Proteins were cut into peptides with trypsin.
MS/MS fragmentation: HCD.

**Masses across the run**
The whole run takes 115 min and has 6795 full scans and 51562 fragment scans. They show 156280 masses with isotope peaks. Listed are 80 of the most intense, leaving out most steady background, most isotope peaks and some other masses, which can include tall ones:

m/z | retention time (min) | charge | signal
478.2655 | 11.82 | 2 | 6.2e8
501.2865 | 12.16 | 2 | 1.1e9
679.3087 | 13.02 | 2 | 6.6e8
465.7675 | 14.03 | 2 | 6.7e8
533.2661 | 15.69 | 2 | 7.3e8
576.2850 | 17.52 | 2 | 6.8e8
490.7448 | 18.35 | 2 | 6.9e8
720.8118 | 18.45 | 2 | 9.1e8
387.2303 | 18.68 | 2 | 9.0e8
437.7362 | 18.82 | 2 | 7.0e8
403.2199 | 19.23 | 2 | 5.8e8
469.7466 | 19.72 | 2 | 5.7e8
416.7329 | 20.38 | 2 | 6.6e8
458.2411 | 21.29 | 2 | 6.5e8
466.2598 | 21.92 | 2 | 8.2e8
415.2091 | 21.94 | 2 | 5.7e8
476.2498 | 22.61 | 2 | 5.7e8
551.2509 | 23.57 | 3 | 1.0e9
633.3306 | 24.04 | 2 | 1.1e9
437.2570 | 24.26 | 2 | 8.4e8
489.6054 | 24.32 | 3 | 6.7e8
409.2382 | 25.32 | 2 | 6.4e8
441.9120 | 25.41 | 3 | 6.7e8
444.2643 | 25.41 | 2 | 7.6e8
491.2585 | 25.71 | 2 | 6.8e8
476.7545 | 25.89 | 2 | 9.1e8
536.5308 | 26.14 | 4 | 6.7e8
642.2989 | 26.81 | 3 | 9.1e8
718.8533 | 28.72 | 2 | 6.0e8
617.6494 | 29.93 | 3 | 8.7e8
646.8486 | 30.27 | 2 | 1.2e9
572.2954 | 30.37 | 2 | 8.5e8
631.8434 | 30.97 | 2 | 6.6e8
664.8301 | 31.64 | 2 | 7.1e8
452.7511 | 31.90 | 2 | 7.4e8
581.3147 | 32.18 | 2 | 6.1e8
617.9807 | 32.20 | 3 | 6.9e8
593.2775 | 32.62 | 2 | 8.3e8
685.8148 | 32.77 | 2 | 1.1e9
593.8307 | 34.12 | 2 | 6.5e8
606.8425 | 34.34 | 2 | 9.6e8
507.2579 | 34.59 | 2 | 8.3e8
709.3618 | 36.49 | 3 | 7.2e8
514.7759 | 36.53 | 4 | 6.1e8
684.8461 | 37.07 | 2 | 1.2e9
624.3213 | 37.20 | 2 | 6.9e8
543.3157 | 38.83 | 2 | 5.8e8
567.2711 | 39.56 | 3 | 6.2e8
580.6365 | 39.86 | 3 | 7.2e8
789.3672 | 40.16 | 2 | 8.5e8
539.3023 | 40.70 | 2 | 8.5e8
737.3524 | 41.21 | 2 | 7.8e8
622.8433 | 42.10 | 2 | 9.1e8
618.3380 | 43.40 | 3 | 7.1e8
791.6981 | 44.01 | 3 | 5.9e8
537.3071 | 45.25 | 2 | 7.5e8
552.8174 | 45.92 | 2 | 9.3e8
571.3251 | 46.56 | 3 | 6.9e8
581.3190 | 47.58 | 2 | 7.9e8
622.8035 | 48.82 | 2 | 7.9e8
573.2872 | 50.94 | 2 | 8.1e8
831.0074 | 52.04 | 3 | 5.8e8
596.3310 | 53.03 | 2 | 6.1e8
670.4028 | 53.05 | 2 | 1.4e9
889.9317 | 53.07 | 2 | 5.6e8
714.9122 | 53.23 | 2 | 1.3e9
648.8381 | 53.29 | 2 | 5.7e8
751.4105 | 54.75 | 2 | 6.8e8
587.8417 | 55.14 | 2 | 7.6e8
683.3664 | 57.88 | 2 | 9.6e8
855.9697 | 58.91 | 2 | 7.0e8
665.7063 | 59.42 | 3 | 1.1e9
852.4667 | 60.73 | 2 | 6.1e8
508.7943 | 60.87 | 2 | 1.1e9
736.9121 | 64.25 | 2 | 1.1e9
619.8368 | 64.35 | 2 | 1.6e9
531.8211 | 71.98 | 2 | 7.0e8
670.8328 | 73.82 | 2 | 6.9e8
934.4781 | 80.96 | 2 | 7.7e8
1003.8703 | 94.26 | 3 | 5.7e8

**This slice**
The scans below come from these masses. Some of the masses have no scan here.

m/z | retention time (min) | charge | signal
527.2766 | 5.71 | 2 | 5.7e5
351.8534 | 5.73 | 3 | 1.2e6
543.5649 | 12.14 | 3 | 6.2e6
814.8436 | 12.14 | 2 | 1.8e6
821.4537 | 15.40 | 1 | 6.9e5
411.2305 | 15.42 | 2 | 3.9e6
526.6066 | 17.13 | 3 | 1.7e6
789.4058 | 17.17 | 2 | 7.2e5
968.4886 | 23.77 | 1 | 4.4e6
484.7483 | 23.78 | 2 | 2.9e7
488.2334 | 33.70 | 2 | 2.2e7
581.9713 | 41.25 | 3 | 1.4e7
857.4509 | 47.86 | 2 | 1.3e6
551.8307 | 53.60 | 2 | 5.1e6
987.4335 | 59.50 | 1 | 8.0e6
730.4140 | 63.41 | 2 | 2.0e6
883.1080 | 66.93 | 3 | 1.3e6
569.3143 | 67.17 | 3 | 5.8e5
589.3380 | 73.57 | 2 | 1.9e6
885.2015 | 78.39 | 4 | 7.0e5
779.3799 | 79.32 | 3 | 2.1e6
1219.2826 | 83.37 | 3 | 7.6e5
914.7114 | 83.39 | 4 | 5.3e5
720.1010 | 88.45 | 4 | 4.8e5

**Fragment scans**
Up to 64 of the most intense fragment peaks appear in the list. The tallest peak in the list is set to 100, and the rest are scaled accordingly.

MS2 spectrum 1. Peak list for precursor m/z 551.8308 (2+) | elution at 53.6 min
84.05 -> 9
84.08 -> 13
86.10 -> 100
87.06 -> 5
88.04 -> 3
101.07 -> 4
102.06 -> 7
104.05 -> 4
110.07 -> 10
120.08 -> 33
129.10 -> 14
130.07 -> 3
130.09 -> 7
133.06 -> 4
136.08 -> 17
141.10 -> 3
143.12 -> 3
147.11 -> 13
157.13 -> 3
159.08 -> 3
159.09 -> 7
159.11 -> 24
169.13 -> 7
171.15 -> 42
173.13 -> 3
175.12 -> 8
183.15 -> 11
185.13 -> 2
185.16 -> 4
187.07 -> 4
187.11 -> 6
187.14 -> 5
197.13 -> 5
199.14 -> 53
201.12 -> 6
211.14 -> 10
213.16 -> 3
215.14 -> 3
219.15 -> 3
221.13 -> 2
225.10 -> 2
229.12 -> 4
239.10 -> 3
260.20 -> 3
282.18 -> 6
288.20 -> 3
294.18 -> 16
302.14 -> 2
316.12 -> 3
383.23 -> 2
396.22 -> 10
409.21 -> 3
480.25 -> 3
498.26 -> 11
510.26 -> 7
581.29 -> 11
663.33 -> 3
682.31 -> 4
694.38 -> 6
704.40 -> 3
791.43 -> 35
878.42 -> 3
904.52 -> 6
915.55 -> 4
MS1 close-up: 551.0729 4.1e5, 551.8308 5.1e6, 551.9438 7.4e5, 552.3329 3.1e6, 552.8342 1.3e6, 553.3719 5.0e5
Assignments:
m/z 84.08: Imm-K-NH3
m/z 86.10: Imm-L/I
m/z 88.04: Imm-D
m/z 120.08: Imm-F
m/z 129.10: y1-H2O
m/z 130.09: y1-NH3
m/z 147.11: y1
m/z 157.13: int(LA-CO)
m/z 171.15: a2
m/z 183.15: int(IP-CO)
m/z 185.13: int(LA)
m/z 185.16: int(VI-CO)
m/z 199.14: b2
m/z 211.14: int(IP)
m/z 213.16: int(VI)
m/z 282.18: int(PLA)
m/z 294.18: y2
m/z 383.23: int(PLAT)
m/z 396.22: y7++
m/z 409.21: y3
m/z 498.26: int(PLATD)
m/z 510.26: y4
m/z 581.29: y5
m/z 694.38: y6
m/z 791.43: y7
m/z 904.52: y8
Peptide matches:
1. VVIPLATDFK: almost certain, 99%

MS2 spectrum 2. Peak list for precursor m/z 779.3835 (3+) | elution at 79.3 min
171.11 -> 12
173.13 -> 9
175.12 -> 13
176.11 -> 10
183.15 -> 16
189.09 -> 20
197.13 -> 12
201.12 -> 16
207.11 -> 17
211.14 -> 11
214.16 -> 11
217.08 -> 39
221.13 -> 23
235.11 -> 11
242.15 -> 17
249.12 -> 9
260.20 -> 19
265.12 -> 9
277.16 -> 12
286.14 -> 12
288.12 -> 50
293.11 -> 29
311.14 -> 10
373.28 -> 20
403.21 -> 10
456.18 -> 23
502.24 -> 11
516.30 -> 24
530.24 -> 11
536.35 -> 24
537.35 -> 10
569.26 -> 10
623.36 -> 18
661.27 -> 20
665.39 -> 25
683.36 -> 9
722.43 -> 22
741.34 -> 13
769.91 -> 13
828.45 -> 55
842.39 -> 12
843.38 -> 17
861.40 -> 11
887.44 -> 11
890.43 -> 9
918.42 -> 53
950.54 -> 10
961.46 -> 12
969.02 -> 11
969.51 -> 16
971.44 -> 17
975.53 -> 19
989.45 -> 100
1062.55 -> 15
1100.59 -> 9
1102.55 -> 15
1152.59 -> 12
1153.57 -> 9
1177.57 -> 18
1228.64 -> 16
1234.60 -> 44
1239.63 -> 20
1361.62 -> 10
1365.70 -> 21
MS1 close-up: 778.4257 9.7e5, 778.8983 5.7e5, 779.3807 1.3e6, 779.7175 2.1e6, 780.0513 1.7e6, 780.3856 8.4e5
Assignments:
m/z 171.11: int(LG)
m/z 173.13: int(SL-CO)
m/z 201.12: int(SL)
m/z 207.11: int(SF-CO)
m/z 221.13: a2
m/z 235.11: int(SF)
m/z 242.15: int(LGA)
m/z 249.12: b2
m/z 260.20: y2
m/z 265.12: int(YE-CO)
m/z 277.16: int(YL)
m/z 286.14: int(LGD)
m/z 293.11: int(YE)
m/z 311.14: int(FY)
m/z 373.28: y3
m/z 456.18: int(YEY)
m/z 502.24: a5
m/z 530.24: b5
m/z 536.35: y4
m/z 569.26: int(YEYL)
m/z 661.27: b6
m/z 665.39: y5
m/z 828.45: y6
m/z 843.38: b8-H2O
m/z 861.40: b8
m/z 918.42: b9
m/z 961.46: a10
m/z 971.44: b10-H2O
m/z 975.53: y7
m/z 989.45: b10
m/z 1062.55: y8
m/z 1102.55: b11
m/z 1177.57: y9
m/z 1234.60: y10
m/z 1361.62: b14
Peptide matches:
1. FTGSHMSLGALGDSFYEYLIK: almost certain, 99%

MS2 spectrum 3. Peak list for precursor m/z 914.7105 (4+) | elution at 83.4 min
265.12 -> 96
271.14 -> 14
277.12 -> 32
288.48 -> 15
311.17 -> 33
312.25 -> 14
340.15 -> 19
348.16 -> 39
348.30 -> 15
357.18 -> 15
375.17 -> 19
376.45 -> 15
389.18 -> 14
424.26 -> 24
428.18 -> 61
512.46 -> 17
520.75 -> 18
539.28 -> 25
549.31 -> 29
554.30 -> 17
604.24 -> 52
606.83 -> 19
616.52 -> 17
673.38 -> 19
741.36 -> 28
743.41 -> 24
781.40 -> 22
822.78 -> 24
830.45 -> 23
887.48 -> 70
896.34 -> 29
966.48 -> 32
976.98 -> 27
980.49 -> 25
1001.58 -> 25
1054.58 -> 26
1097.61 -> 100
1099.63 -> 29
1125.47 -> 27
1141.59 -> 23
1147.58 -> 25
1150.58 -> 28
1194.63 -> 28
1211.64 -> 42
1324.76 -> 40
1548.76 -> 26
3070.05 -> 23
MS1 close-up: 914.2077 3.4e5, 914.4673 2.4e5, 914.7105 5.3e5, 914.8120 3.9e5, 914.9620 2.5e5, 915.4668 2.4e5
Assignments:
m/z 265.12: b2
m/z 311.17: int(PVN)
m/z 357.18: int(NLE)
m/z 375.17: int(PYN)
m/z 424.26: int(PVNL)
m/z 428.18: b3
m/z 549.31: y11++
m/z 743.41: y7
m/z 830.45: y8
m/z 887.48: y9
m/z 1097.61: y11
m/z 1194.63: y12-NH3
m/z 1211.64: y12
m/z 1324.76: y13
m/z 1548.76: y28-H2O++
Peptide matches:
1. TYYLPYNN(deam)DYEIDPVNLEILNPIGSGHFGVVK as its M+1 isotope: less likely, 25%
2. TYYLPYN(deam)NDYEIDPVNLEILNPIGSGHFGVVK as its M+1 isotope: less likely, 25%
3. TYYLPYNNDYEIDPVN(deam)LEILNPIGSGHFGVVK as its M+1 isotope: less likely, 20%
4. TYYLPYNNDYEIDPVNLEILNPIGSGHFGVVK as its M+2 isotope: less likely, 20%
Deamidation and a 13C precursor both add about 1 Da.

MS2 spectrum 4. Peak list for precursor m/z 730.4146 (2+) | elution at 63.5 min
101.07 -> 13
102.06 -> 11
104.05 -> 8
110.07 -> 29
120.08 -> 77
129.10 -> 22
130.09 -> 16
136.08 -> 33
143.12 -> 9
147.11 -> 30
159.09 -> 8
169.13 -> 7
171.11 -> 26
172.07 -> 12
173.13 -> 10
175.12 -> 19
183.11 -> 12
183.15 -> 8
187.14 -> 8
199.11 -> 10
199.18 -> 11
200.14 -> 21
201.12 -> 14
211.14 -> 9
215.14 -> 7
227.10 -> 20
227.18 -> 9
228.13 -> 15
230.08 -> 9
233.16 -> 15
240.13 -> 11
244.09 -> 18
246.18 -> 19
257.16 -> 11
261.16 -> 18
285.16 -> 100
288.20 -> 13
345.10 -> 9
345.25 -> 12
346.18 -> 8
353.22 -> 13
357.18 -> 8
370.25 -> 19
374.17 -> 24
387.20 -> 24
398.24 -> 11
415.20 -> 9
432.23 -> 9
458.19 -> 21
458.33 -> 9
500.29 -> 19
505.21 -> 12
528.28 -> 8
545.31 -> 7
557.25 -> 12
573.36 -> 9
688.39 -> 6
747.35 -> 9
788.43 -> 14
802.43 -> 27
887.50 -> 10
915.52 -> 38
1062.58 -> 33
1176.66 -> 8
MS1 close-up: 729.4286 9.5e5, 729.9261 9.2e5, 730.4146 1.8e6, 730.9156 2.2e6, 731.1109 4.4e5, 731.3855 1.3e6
Assignments:
m/z 120.08: Imm-F
m/z 129.10: y1-H2O
m/z 130.09: y1-NH3
m/z 143.12: a2
m/z 147.11: y1
m/z 171.11: b2
m/z 172.07: int(GN)
m/z 200.14: int(NL-CO)
m/z 228.13: int(NL)
m/z 230.08: int(ND)
m/z 233.16: int(LF-CO)
m/z 246.18: y2
m/z 257.16: a3
m/z 261.16: int(LF)
m/z 285.16: b3
m/z 345.10: int(NDD)
m/z 345.25: y3
m/z 370.25: a4
m/z 398.24: b4
m/z 432.23: int(GNLF)
m/z 458.19: int(LNDD)
m/z 458.33: y4
m/z 528.28: b5-NH3
m/z 545.31: b5
m/z 573.36: y5
m/z 688.39: y6
m/z 802.43: y7
m/z 915.52: y8
m/z 1062.58: y9
Peptide matches:
1. LGNLFLNDDLVVK: almost certain, 99%

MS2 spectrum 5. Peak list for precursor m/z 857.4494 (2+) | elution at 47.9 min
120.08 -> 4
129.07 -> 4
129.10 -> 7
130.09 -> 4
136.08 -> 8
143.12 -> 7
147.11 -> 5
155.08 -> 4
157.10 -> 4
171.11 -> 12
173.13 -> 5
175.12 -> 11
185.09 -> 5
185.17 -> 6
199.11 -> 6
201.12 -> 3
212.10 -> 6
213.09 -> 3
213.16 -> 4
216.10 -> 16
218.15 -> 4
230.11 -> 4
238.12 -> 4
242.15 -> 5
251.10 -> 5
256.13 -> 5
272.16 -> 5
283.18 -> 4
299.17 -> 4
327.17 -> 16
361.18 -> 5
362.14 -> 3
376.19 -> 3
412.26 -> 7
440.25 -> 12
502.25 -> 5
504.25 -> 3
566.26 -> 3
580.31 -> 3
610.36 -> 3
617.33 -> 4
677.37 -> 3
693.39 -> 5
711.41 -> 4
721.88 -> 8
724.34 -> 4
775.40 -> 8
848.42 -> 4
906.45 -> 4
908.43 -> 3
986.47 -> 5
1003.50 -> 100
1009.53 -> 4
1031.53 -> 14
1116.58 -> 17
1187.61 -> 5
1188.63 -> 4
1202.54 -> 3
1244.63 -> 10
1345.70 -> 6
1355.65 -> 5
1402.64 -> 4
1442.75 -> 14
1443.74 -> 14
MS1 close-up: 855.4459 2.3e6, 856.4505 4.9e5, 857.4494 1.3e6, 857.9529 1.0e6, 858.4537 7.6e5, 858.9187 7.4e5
Assignments:
m/z 129.07: int(GA)
m/z 143.12: a2
m/z 171.11: b2
m/z 175.12: y1
m/z 199.11: int(TP)
m/z 212.10: int(TGA-H2O)
m/z 230.11: int(TGA)
m/z 238.12: int(PTG-H2O)
m/z 242.15: int(LQ)
m/z 256.13: int(PTG)
m/z 272.16: b3
m/z 299.17: int(LQG)
m/z 327.17: int(PTGA)
m/z 376.19: y4
m/z 440.25: int(PTGAL)
m/z 502.25: y10++
m/z 504.25: y5
m/z 580.31: b7-H2O
m/z 617.33: y6
m/z 693.39: b8-H2O
m/z 711.41: b8
m/z 721.88: y15++
m/z 775.40: y8
m/z 906.45: y9
m/z 986.47: y10-NH3
m/z 1003.50: y10
m/z 1116.58: y11
m/z 1187.61: y12
m/z 1244.63: y13
m/z 1345.70: y14
m/z 1442.75: y15
m/z 1443.74: y15 iso1
Peptide matches:
1. GLTPTGALPMGTLQGGSR: highly likely, 90%

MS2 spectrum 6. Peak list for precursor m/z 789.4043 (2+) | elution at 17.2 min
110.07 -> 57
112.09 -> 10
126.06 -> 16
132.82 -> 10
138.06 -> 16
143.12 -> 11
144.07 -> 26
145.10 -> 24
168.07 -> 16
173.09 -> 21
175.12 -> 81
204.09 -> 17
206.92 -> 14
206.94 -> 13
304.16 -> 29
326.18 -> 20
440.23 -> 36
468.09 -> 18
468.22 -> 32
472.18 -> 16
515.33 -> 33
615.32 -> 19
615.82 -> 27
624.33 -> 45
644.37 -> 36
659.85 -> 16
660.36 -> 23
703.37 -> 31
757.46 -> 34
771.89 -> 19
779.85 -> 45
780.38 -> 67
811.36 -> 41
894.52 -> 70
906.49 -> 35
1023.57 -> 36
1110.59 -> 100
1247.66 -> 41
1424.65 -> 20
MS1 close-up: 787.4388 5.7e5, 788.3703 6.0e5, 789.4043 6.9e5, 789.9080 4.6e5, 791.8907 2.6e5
Assignments:
m/z 110.07: Imm-H
m/z 112.09: Imm-R-NH3
m/z 145.10: a2
m/z 173.09: b2
m/z 175.12: y1
m/z 440.23: a5
m/z 468.22: b5
m/z 515.33: y4
m/z 615.32: y10-H2O++
m/z 615.82: y10-NH3++
m/z 624.33: y10++
m/z 644.37: y5
m/z 659.85: y11++
m/z 703.37: y12++
m/z 757.46: y6
m/z 894.52: y7
m/z 1023.57: y8
m/z 1110.59: y9
m/z 1247.66: y10
Peptide matches:
1. TASAHSEHLEQVIR: almost certain, 99%

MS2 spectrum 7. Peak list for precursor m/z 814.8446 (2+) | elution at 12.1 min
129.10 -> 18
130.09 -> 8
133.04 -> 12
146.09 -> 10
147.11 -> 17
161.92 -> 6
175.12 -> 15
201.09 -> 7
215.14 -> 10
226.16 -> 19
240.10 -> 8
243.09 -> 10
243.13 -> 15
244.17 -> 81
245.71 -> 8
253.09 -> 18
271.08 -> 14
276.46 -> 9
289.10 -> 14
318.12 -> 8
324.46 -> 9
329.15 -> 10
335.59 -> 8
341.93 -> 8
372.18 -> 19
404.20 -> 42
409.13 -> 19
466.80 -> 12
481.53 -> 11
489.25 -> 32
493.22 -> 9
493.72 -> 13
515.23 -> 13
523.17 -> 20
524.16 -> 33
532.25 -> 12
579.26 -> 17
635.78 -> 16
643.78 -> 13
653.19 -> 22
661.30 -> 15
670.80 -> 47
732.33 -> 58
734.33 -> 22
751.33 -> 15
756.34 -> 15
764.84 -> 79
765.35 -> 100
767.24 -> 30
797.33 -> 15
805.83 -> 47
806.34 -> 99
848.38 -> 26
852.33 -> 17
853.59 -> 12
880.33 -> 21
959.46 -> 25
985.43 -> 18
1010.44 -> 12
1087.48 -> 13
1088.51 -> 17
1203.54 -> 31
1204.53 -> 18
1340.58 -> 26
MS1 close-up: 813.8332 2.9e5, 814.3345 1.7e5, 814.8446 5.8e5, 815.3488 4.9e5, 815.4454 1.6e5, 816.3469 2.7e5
Assignments:
m/z 129.10: y1-H2O
m/z 130.09: y1-NH3
m/z 133.04: Imm-C(cam)
m/z 147.11: y1
m/z 201.09: int(AE)
m/z 226.16: y2-H2O
m/z 244.17: y2
m/z 253.09: int(HD)
m/z 271.08: b2-H2O
m/z 289.10: b2
m/z 329.15: int(AEQ)
m/z 404.20: y3
m/z 409.13: b3-NH3
m/z 515.23: y4-NH3
m/z 523.17: b4-H2O
m/z 524.16: b4-NH3
m/z 532.25: y4
m/z 653.19: b5-NH3
m/z 661.30: y5
m/z 670.80: y11++
m/z 732.33: y6
m/z 767.24: b6-NH3
m/z 805.83: prec-H2O++
m/z 806.34: prec-NH3++
m/z 880.33: b7-NH3
m/z 959.46: y8
m/z 1088.51: y9
m/z 1203.54: y10
m/z 1340.58: y11
Peptide matches:
1. QC(cam)HDENIAEQC(cam)PK: almost certain, 99%

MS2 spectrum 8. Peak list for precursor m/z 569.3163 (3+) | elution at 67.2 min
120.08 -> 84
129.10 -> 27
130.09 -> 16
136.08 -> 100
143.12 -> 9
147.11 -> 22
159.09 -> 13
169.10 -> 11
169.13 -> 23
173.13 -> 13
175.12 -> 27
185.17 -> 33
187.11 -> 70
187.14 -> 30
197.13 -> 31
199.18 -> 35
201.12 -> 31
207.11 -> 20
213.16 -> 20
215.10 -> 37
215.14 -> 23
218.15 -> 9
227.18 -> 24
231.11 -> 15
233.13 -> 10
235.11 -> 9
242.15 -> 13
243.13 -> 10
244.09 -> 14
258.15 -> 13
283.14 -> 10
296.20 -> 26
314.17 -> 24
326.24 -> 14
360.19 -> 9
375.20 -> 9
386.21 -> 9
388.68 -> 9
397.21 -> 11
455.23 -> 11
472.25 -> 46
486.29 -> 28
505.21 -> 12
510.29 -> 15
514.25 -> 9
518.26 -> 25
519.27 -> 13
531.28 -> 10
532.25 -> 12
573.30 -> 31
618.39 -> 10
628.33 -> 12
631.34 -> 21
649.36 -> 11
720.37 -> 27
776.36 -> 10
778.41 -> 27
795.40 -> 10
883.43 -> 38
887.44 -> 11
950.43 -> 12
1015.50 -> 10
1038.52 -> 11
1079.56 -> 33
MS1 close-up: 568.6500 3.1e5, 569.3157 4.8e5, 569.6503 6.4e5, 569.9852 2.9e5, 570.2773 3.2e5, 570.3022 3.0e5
Assignments:
m/z 120.08: Imm-F
m/z 136.08: Imm-Y
m/z 169.10: int(PA)
m/z 169.13: int(VP-CO)
m/z 173.13: int(TV-CO)
m/z 175.12: y1
m/z 185.17: int(VI-CO)
m/z 187.11: a2
m/z 187.14: int(IT-CO)
m/z 197.13: int(VP)
m/z 201.12: int(TV)
m/z 213.16: int(VI)
m/z 215.10: b2
m/z 215.14: int(IT)
m/z 296.20: int(VPV)
m/z 314.17: b3
m/z 360.19: int(PVY)
m/z 375.20: y3
m/z 455.23: y4-NH3
m/z 472.25: y4
m/z 510.29: b5-H2O
m/z 573.30: y5
m/z 720.37: y6
m/z 883.43: y7
m/z 1079.56: y9
Peptide matches:
1. DVVITVPVYFTPAER: highly likely, 90%

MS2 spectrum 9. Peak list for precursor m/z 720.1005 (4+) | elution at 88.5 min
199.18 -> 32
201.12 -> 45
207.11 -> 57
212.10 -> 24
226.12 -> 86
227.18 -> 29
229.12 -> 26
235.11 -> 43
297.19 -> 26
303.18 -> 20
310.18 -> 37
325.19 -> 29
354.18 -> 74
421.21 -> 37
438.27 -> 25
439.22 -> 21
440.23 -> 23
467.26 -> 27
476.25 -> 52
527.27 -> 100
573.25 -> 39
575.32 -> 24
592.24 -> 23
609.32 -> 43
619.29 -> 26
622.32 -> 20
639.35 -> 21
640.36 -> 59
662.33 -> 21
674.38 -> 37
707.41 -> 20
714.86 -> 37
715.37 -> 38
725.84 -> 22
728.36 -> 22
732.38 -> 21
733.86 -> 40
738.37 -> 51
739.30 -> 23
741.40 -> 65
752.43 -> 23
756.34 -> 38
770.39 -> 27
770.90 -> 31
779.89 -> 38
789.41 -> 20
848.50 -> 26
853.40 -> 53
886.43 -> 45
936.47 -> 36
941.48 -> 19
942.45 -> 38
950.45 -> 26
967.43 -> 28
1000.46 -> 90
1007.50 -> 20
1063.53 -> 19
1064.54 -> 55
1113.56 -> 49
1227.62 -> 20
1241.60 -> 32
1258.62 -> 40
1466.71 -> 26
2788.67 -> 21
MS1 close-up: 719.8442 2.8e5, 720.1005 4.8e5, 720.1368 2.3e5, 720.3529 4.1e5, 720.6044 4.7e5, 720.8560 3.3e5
Assignments:
m/z 207.11: a2
m/z 212.10: int(PGG)
m/z 235.11: b2
m/z 310.18: y2
m/z 325.19: int(PGGI)
m/z 354.18: int(PQQ)
m/z 421.21: y3-H2O
m/z 438.27: int(PGGII)
m/z 439.22: y3
m/z 592.24: b5-NH3
m/z 609.32: y5
m/z 619.29: int(PYFPGG)
m/z 733.86: y12++
m/z 738.37: y6
m/z 739.30: b6-NH3
m/z 756.34: b6
m/z 853.40: b7
m/z 967.43: b9
m/z 1000.46: y8
m/z 1113.56: y9
m/z 1241.60: y10
m/z 1466.71: y12
Peptide matches:
1. AYNPYFPGGIISMPQQLFDEGIEYK: almost certain, 99%
Probable second peptide in the scan: SAGPINVILLQDVEGIGHQFDVVSVDR, 4+, precursor 720.13. Ions: y4 476.25, y5 575.32, y6 674.38, b8 752.43, y7 789.41, y9 1064.54, y11 1258.62

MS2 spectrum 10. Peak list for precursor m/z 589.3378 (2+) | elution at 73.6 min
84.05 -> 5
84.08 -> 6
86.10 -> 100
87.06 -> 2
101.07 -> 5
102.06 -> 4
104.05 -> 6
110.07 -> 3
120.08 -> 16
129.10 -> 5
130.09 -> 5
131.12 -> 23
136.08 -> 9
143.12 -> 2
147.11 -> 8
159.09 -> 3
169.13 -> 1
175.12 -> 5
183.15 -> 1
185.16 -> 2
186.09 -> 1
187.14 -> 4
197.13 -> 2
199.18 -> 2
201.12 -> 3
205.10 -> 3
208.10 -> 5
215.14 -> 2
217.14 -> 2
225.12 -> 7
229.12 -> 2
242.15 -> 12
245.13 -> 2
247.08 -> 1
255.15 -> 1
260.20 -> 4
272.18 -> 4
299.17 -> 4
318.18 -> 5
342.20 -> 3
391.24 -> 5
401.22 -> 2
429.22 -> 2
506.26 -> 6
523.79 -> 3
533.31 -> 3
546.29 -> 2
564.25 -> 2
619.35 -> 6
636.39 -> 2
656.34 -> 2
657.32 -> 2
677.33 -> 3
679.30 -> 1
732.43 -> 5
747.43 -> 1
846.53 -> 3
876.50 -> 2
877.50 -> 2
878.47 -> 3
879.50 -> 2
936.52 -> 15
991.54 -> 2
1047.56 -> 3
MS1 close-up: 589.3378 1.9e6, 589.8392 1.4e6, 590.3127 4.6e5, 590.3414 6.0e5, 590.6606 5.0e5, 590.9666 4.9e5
Assignments:
m/z 84.05: Imm-Q-NH3
m/z 84.08: Imm-K-NH3
m/z 86.10: Imm-L/I
m/z 101.07: Imm-Q
m/z 104.05: Imm-M
m/z 120.08: Imm-F
m/z 129.10: y1-H2O
m/z 130.09: y1-NH3
m/z 147.11: y1
m/z 186.09: int(QG)
m/z 201.12: int(LD-CO)
m/z 205.10: int(GF)
m/z 217.14: int(ML-CO)
m/z 225.12: b2-NH3
m/z 229.12: int(LD)
m/z 242.15: b2
m/z 245.13: int(ML)
m/z 247.08: int(DM)
m/z 260.20: y2
m/z 299.17: b3
m/z 318.18: int(GFL)
m/z 342.20: int(LLD)
m/z 391.24: y3
m/z 429.22: b4-NH3
m/z 506.26: y4
m/z 523.79: y9-H2O++
m/z 619.35: y5
m/z 732.43: y6
m/z 879.50: y7
m/z 936.52: y8
m/z 1047.56: y9-NH3
Peptide matches:
1. LQGFLLDMLK: almost certain, 99%

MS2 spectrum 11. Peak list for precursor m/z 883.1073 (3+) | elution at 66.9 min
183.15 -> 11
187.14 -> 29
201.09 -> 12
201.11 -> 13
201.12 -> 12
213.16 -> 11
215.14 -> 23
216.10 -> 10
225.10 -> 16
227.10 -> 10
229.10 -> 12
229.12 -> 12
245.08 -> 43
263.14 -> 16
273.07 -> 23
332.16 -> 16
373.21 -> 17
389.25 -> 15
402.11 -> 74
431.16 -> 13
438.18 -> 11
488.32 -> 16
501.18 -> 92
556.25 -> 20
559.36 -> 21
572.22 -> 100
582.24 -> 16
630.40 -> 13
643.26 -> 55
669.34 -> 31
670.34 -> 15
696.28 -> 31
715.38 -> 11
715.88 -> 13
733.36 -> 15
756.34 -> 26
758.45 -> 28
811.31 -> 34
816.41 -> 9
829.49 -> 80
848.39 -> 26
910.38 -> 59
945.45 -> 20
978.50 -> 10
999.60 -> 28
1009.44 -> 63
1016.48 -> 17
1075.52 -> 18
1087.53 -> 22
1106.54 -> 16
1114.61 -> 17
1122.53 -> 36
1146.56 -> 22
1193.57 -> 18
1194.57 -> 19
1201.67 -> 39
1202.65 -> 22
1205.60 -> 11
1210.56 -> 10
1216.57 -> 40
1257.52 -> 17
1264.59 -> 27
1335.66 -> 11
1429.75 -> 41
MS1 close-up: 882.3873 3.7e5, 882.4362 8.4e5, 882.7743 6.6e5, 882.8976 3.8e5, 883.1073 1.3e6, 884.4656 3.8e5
Assignments:
m/z 225.10: b2
m/z 332.16: int(PAY)
m/z 389.25: y3
m/z 431.16: int(PMSD)
m/z 488.32: y4
m/z 556.25: b5
m/z 559.36: y5
m/z 630.40: y6
m/z 669.34: b6
m/z 715.38: y14++
m/z 715.88: y14++ iso1
m/z 758.45: y7
m/z 816.41: b7
m/z 829.49: y8
m/z 945.45: b8
m/z 999.60: y10
m/z 1016.48: b9
m/z 1087.53: b10
m/z 1114.61: y11
m/z 1201.67: y12
m/z 1216.57: b11
m/z 1429.75: y14
Peptide matches:
1. SHPAYIFEAAEPMSDGIAQAAVLTR as its M+2 isotope: almost certain, 99%

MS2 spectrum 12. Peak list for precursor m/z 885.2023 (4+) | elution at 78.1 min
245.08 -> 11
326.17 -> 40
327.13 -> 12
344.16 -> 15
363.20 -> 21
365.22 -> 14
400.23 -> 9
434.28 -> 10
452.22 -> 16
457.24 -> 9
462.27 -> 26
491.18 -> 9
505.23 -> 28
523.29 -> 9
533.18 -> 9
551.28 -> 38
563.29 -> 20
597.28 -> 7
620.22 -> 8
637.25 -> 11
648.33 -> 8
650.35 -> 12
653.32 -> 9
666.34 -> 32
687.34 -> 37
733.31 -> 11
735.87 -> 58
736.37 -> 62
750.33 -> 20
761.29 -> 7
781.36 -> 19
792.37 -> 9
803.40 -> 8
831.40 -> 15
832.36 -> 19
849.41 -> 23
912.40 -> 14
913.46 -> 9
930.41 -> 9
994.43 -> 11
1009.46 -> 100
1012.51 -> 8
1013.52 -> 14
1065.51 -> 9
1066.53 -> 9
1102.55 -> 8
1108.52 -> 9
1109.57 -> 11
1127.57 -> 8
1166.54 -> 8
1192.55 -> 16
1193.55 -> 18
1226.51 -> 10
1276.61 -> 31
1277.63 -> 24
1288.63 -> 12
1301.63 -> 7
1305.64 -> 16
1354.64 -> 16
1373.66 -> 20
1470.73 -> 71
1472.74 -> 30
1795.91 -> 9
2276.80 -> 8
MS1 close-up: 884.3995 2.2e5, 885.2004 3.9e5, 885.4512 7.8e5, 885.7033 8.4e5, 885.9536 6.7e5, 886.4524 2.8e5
Assignments:
m/z 245.08: int(DE)
m/z 326.17: int(PEV)
m/z 344.16: int(SQQ)
m/z 363.20: int(PPPA)
m/z 365.22: int(PPAV)
m/z 452.22: int(PQPE)
m/z 457.24: int(SQQI)
m/z 462.27: int(PPPAV)
m/z 491.18: b4-NH3
m/z 505.23: y8++
m/z 551.28: int(PQPEV)
m/z 620.22: b5-NH3
m/z 637.25: b5
m/z 648.33: int(PQPEVP)
m/z 666.34: y5
m/z 687.34: y12++
m/z 733.31: b6-NH3
m/z 735.87: y13++
m/z 736.37: y13++ iso1
m/z 750.33: b6
m/z 781.36: y6
m/z 831.40: b7-H2O
m/z 832.36: b7-NH3
m/z 849.41: b7
m/z 912.40: y7
m/z 1009.46: y8
m/z 1108.52: y9
m/z 1192.55: b10
m/z 1193.55: b10 iso1
m/z 1276.61: y11
m/z 1277.63: a11
m/z 1305.64: b11
m/z 1373.66: y12
m/z 1470.73: y13
m/z 1795.91: y16
Peptide matches:
1. QTYDELVSQQIIVPQPEVPPPAVPMDYAWAR: highly likely, 90%

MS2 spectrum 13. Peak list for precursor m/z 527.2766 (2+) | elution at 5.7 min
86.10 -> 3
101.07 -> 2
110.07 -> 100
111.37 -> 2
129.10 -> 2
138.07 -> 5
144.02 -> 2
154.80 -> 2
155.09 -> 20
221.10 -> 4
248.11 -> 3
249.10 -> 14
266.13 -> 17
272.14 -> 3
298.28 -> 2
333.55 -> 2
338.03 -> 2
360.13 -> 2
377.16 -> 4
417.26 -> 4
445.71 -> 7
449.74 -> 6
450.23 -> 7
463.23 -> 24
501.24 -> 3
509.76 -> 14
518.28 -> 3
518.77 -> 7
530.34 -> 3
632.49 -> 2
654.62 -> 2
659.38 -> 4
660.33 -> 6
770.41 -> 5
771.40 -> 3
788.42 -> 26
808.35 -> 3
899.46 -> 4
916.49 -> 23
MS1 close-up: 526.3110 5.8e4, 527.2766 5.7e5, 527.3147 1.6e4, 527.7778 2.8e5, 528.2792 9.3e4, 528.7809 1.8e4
Assignments:
m/z 86.10: Imm-L/I
m/z 101.07: Imm-Q
m/z 110.07: Imm-H
m/z 129.10: y1-H2O
m/z 248.11: b2-H2O
m/z 249.10: b2-NH3
m/z 266.13: b2
m/z 377.16: b3-H2O
m/z 417.26: y3
m/z 445.71: b7-NH3++
m/z 449.74: y7-H2O++
m/z 450.23: y7-NH3++
m/z 518.28: prec-H2O++
m/z 518.77: prec-NH3++
m/z 530.34: y4
m/z 659.38: y5
m/z 770.41: y6-H2O
m/z 771.40: y6-NH3
m/z 788.42: y6
m/z 899.46: y7-NH3
m/z 916.49: y7
Peptide matches:
1. HQEEINRK: almost certain, 99%

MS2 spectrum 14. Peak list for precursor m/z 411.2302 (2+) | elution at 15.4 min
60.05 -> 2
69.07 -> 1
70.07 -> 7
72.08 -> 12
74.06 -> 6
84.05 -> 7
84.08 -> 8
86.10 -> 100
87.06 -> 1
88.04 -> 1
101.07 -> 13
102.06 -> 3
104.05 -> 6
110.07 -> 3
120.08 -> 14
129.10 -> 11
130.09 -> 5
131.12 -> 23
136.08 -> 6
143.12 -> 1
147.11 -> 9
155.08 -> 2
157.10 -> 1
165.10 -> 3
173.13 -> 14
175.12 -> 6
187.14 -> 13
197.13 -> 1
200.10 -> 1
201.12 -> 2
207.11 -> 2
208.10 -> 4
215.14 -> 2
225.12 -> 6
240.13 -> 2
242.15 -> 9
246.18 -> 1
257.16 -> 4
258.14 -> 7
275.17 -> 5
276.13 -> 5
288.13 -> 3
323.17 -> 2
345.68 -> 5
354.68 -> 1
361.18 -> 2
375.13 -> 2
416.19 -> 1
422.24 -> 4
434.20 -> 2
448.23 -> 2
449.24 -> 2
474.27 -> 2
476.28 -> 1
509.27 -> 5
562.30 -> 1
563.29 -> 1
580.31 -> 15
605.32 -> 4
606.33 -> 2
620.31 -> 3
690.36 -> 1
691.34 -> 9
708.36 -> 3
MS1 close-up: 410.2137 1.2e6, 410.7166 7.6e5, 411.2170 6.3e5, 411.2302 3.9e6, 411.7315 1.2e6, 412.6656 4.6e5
Assignments:
m/z 60.05: Imm-S
m/z 84.05: Imm-Q-NH3
m/z 84.08: Imm-K-NH3
m/z 86.10: Imm-L/I
m/z 101.07: Imm-Q
m/z 120.08: Imm-F
m/z 129.10: y1-H2O
m/z 130.09: y1-NH3
m/z 147.11: y1
m/z 200.10: int(QA)
m/z 225.12: b2-NH3
m/z 242.15: b2
m/z 257.16: y2-H2O
m/z 258.14: y2-NH3
m/z 275.17: y2
m/z 276.13: int(FQ)
m/z 345.68: y6-H2O++
m/z 422.24: y3
m/z 434.20: int(QASF)
m/z 509.27: y4
m/z 562.30: y5-H2O
m/z 563.29: y5-NH3
m/z 580.31: y5
m/z 690.36: y6-H2O
m/z 691.34: y6-NH3
m/z 708.36: y6
Peptide matches:
1. LQASFQK: almost certain, 99%

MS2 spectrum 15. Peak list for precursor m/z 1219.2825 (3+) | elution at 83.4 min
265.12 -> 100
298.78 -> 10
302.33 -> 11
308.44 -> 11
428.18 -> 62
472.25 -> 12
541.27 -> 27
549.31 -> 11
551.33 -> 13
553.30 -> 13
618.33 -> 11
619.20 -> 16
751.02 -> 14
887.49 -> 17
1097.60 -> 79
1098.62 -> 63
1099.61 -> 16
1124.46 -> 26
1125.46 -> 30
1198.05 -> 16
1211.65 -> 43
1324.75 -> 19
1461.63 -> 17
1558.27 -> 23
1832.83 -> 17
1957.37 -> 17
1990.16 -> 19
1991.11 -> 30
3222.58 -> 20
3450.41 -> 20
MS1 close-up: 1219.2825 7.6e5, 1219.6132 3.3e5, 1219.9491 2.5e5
Assignments:
m/z 265.12: b2
m/z 428.18: b3
m/z 541.27: b4
m/z 549.31: y11++
m/z 553.30: int(PVNLE)
m/z 1097.60: y11
m/z 1211.65: y12
m/z 1324.75: y13
Peptide matches:
1. TYYLPYNNDYEIDPVNLEILNPIGSGHFGVVK as its M+2 isotope: about even, 45%
2. TYYLPYNNDYEIDPVN(deam)LEILNPIGSGHFGVVK as its M+1 isotope: less likely, 10%
Deamidation and a 13C precursor both add about 1 Da.

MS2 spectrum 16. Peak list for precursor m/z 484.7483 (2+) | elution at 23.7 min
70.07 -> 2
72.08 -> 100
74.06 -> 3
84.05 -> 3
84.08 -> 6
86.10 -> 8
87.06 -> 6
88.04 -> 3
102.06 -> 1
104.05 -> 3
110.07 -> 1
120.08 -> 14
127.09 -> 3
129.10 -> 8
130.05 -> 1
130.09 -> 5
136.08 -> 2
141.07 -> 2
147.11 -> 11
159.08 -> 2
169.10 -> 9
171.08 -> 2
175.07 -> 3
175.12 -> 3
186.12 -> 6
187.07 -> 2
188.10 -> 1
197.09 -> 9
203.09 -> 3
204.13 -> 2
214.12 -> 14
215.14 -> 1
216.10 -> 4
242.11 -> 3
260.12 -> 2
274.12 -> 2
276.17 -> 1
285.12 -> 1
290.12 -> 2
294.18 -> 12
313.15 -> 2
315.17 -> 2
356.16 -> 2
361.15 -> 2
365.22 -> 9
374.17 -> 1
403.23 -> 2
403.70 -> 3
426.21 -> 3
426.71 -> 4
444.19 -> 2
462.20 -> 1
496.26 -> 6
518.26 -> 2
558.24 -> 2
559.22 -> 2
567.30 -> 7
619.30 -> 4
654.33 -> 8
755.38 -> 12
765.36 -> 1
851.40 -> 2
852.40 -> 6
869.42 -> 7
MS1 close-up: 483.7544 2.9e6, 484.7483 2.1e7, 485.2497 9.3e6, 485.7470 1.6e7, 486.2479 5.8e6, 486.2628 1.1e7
Assignments:
m/z 72.08: Imm-V
m/z 74.06: Imm-T
m/z 84.08: Imm-K-NH3
m/z 87.06: Imm-N
m/z 104.05: Imm-M
m/z 120.08: Imm-F
m/z 129.10: y1-H2O
m/z 130.09: y1-NH3
m/z 141.07: int(SA-H2O)
m/z 147.11: y1
m/z 159.08: int(SA)
m/z 186.12: a2
m/z 188.10: int(NT-CO)
m/z 197.09: b2-NH3
m/z 203.09: int(AM)
m/z 214.12: b2
m/z 216.10: int(NT)
m/z 242.11: int(TSA-H2O)
m/z 260.12: int(TSA)
m/z 274.12: int(AMA)
m/z 276.17: y2-H2O
m/z 290.12: int(SAM)
m/z 294.18: y2
m/z 315.17: b3
m/z 361.15: int(SAMA)
m/z 365.22: y3
m/z 374.17: int(NTSA)
m/z 426.21: y8-H2O++
m/z 496.26: y4
m/z 567.30: y5
m/z 654.33: y6
m/z 755.38: y7
m/z 852.40: y8-NH3
m/z 869.42: y8
Peptide matches:
1. VNTSAMAFK: almost certain, 99%

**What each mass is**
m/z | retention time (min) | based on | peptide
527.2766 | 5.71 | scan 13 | HQEEINRK
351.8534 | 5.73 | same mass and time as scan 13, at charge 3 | HQEEINRK
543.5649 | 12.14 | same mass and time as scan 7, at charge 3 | QC(cam)HDENIAEQC(cam)PK
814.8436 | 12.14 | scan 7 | QC(cam)HDENIAEQC(cam)PK
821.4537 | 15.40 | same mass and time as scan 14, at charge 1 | LQASFQK
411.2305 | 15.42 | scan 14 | LQASFQK
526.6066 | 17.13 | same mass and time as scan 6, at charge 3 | TASAHSEHLEQVIR
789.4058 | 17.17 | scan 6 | TASAHSEHLEQVIR
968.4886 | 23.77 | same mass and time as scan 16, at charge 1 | VNTSAMAFK
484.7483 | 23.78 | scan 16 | VNTSAMAFK
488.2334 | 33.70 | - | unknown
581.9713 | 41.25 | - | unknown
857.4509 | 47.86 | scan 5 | GLTPTGALPMGTLQGGSR
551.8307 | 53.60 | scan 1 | VVIPLATDFK
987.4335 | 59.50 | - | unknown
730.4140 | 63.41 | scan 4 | LGNLFLNDDLVVK
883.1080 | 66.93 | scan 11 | SHPAYIFEAAEPMSDGIAQAAVLTR as its M+2 isotope
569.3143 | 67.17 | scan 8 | DVVITVPVYFTPAER
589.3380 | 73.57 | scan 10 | LQGFLLDMLK
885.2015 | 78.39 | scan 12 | QTYDELVSQQIIVPQPEVPPPAVPMDYAWAR
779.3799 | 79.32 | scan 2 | FTGSHMSLGALGDSFYEYLIK
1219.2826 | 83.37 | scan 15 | TYYLPYNNDYEIDPVNLEILNPIGSGHFGVVK as its M+2 isotope (only a guess)
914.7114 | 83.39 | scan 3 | TYYLPYNN(deam)DYEIDPVNLEILNPIGSGHFGVVK as its M+1 isotope (uncertain)
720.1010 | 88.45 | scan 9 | AYNPYFPGGIISMPQQLFDEGIEYK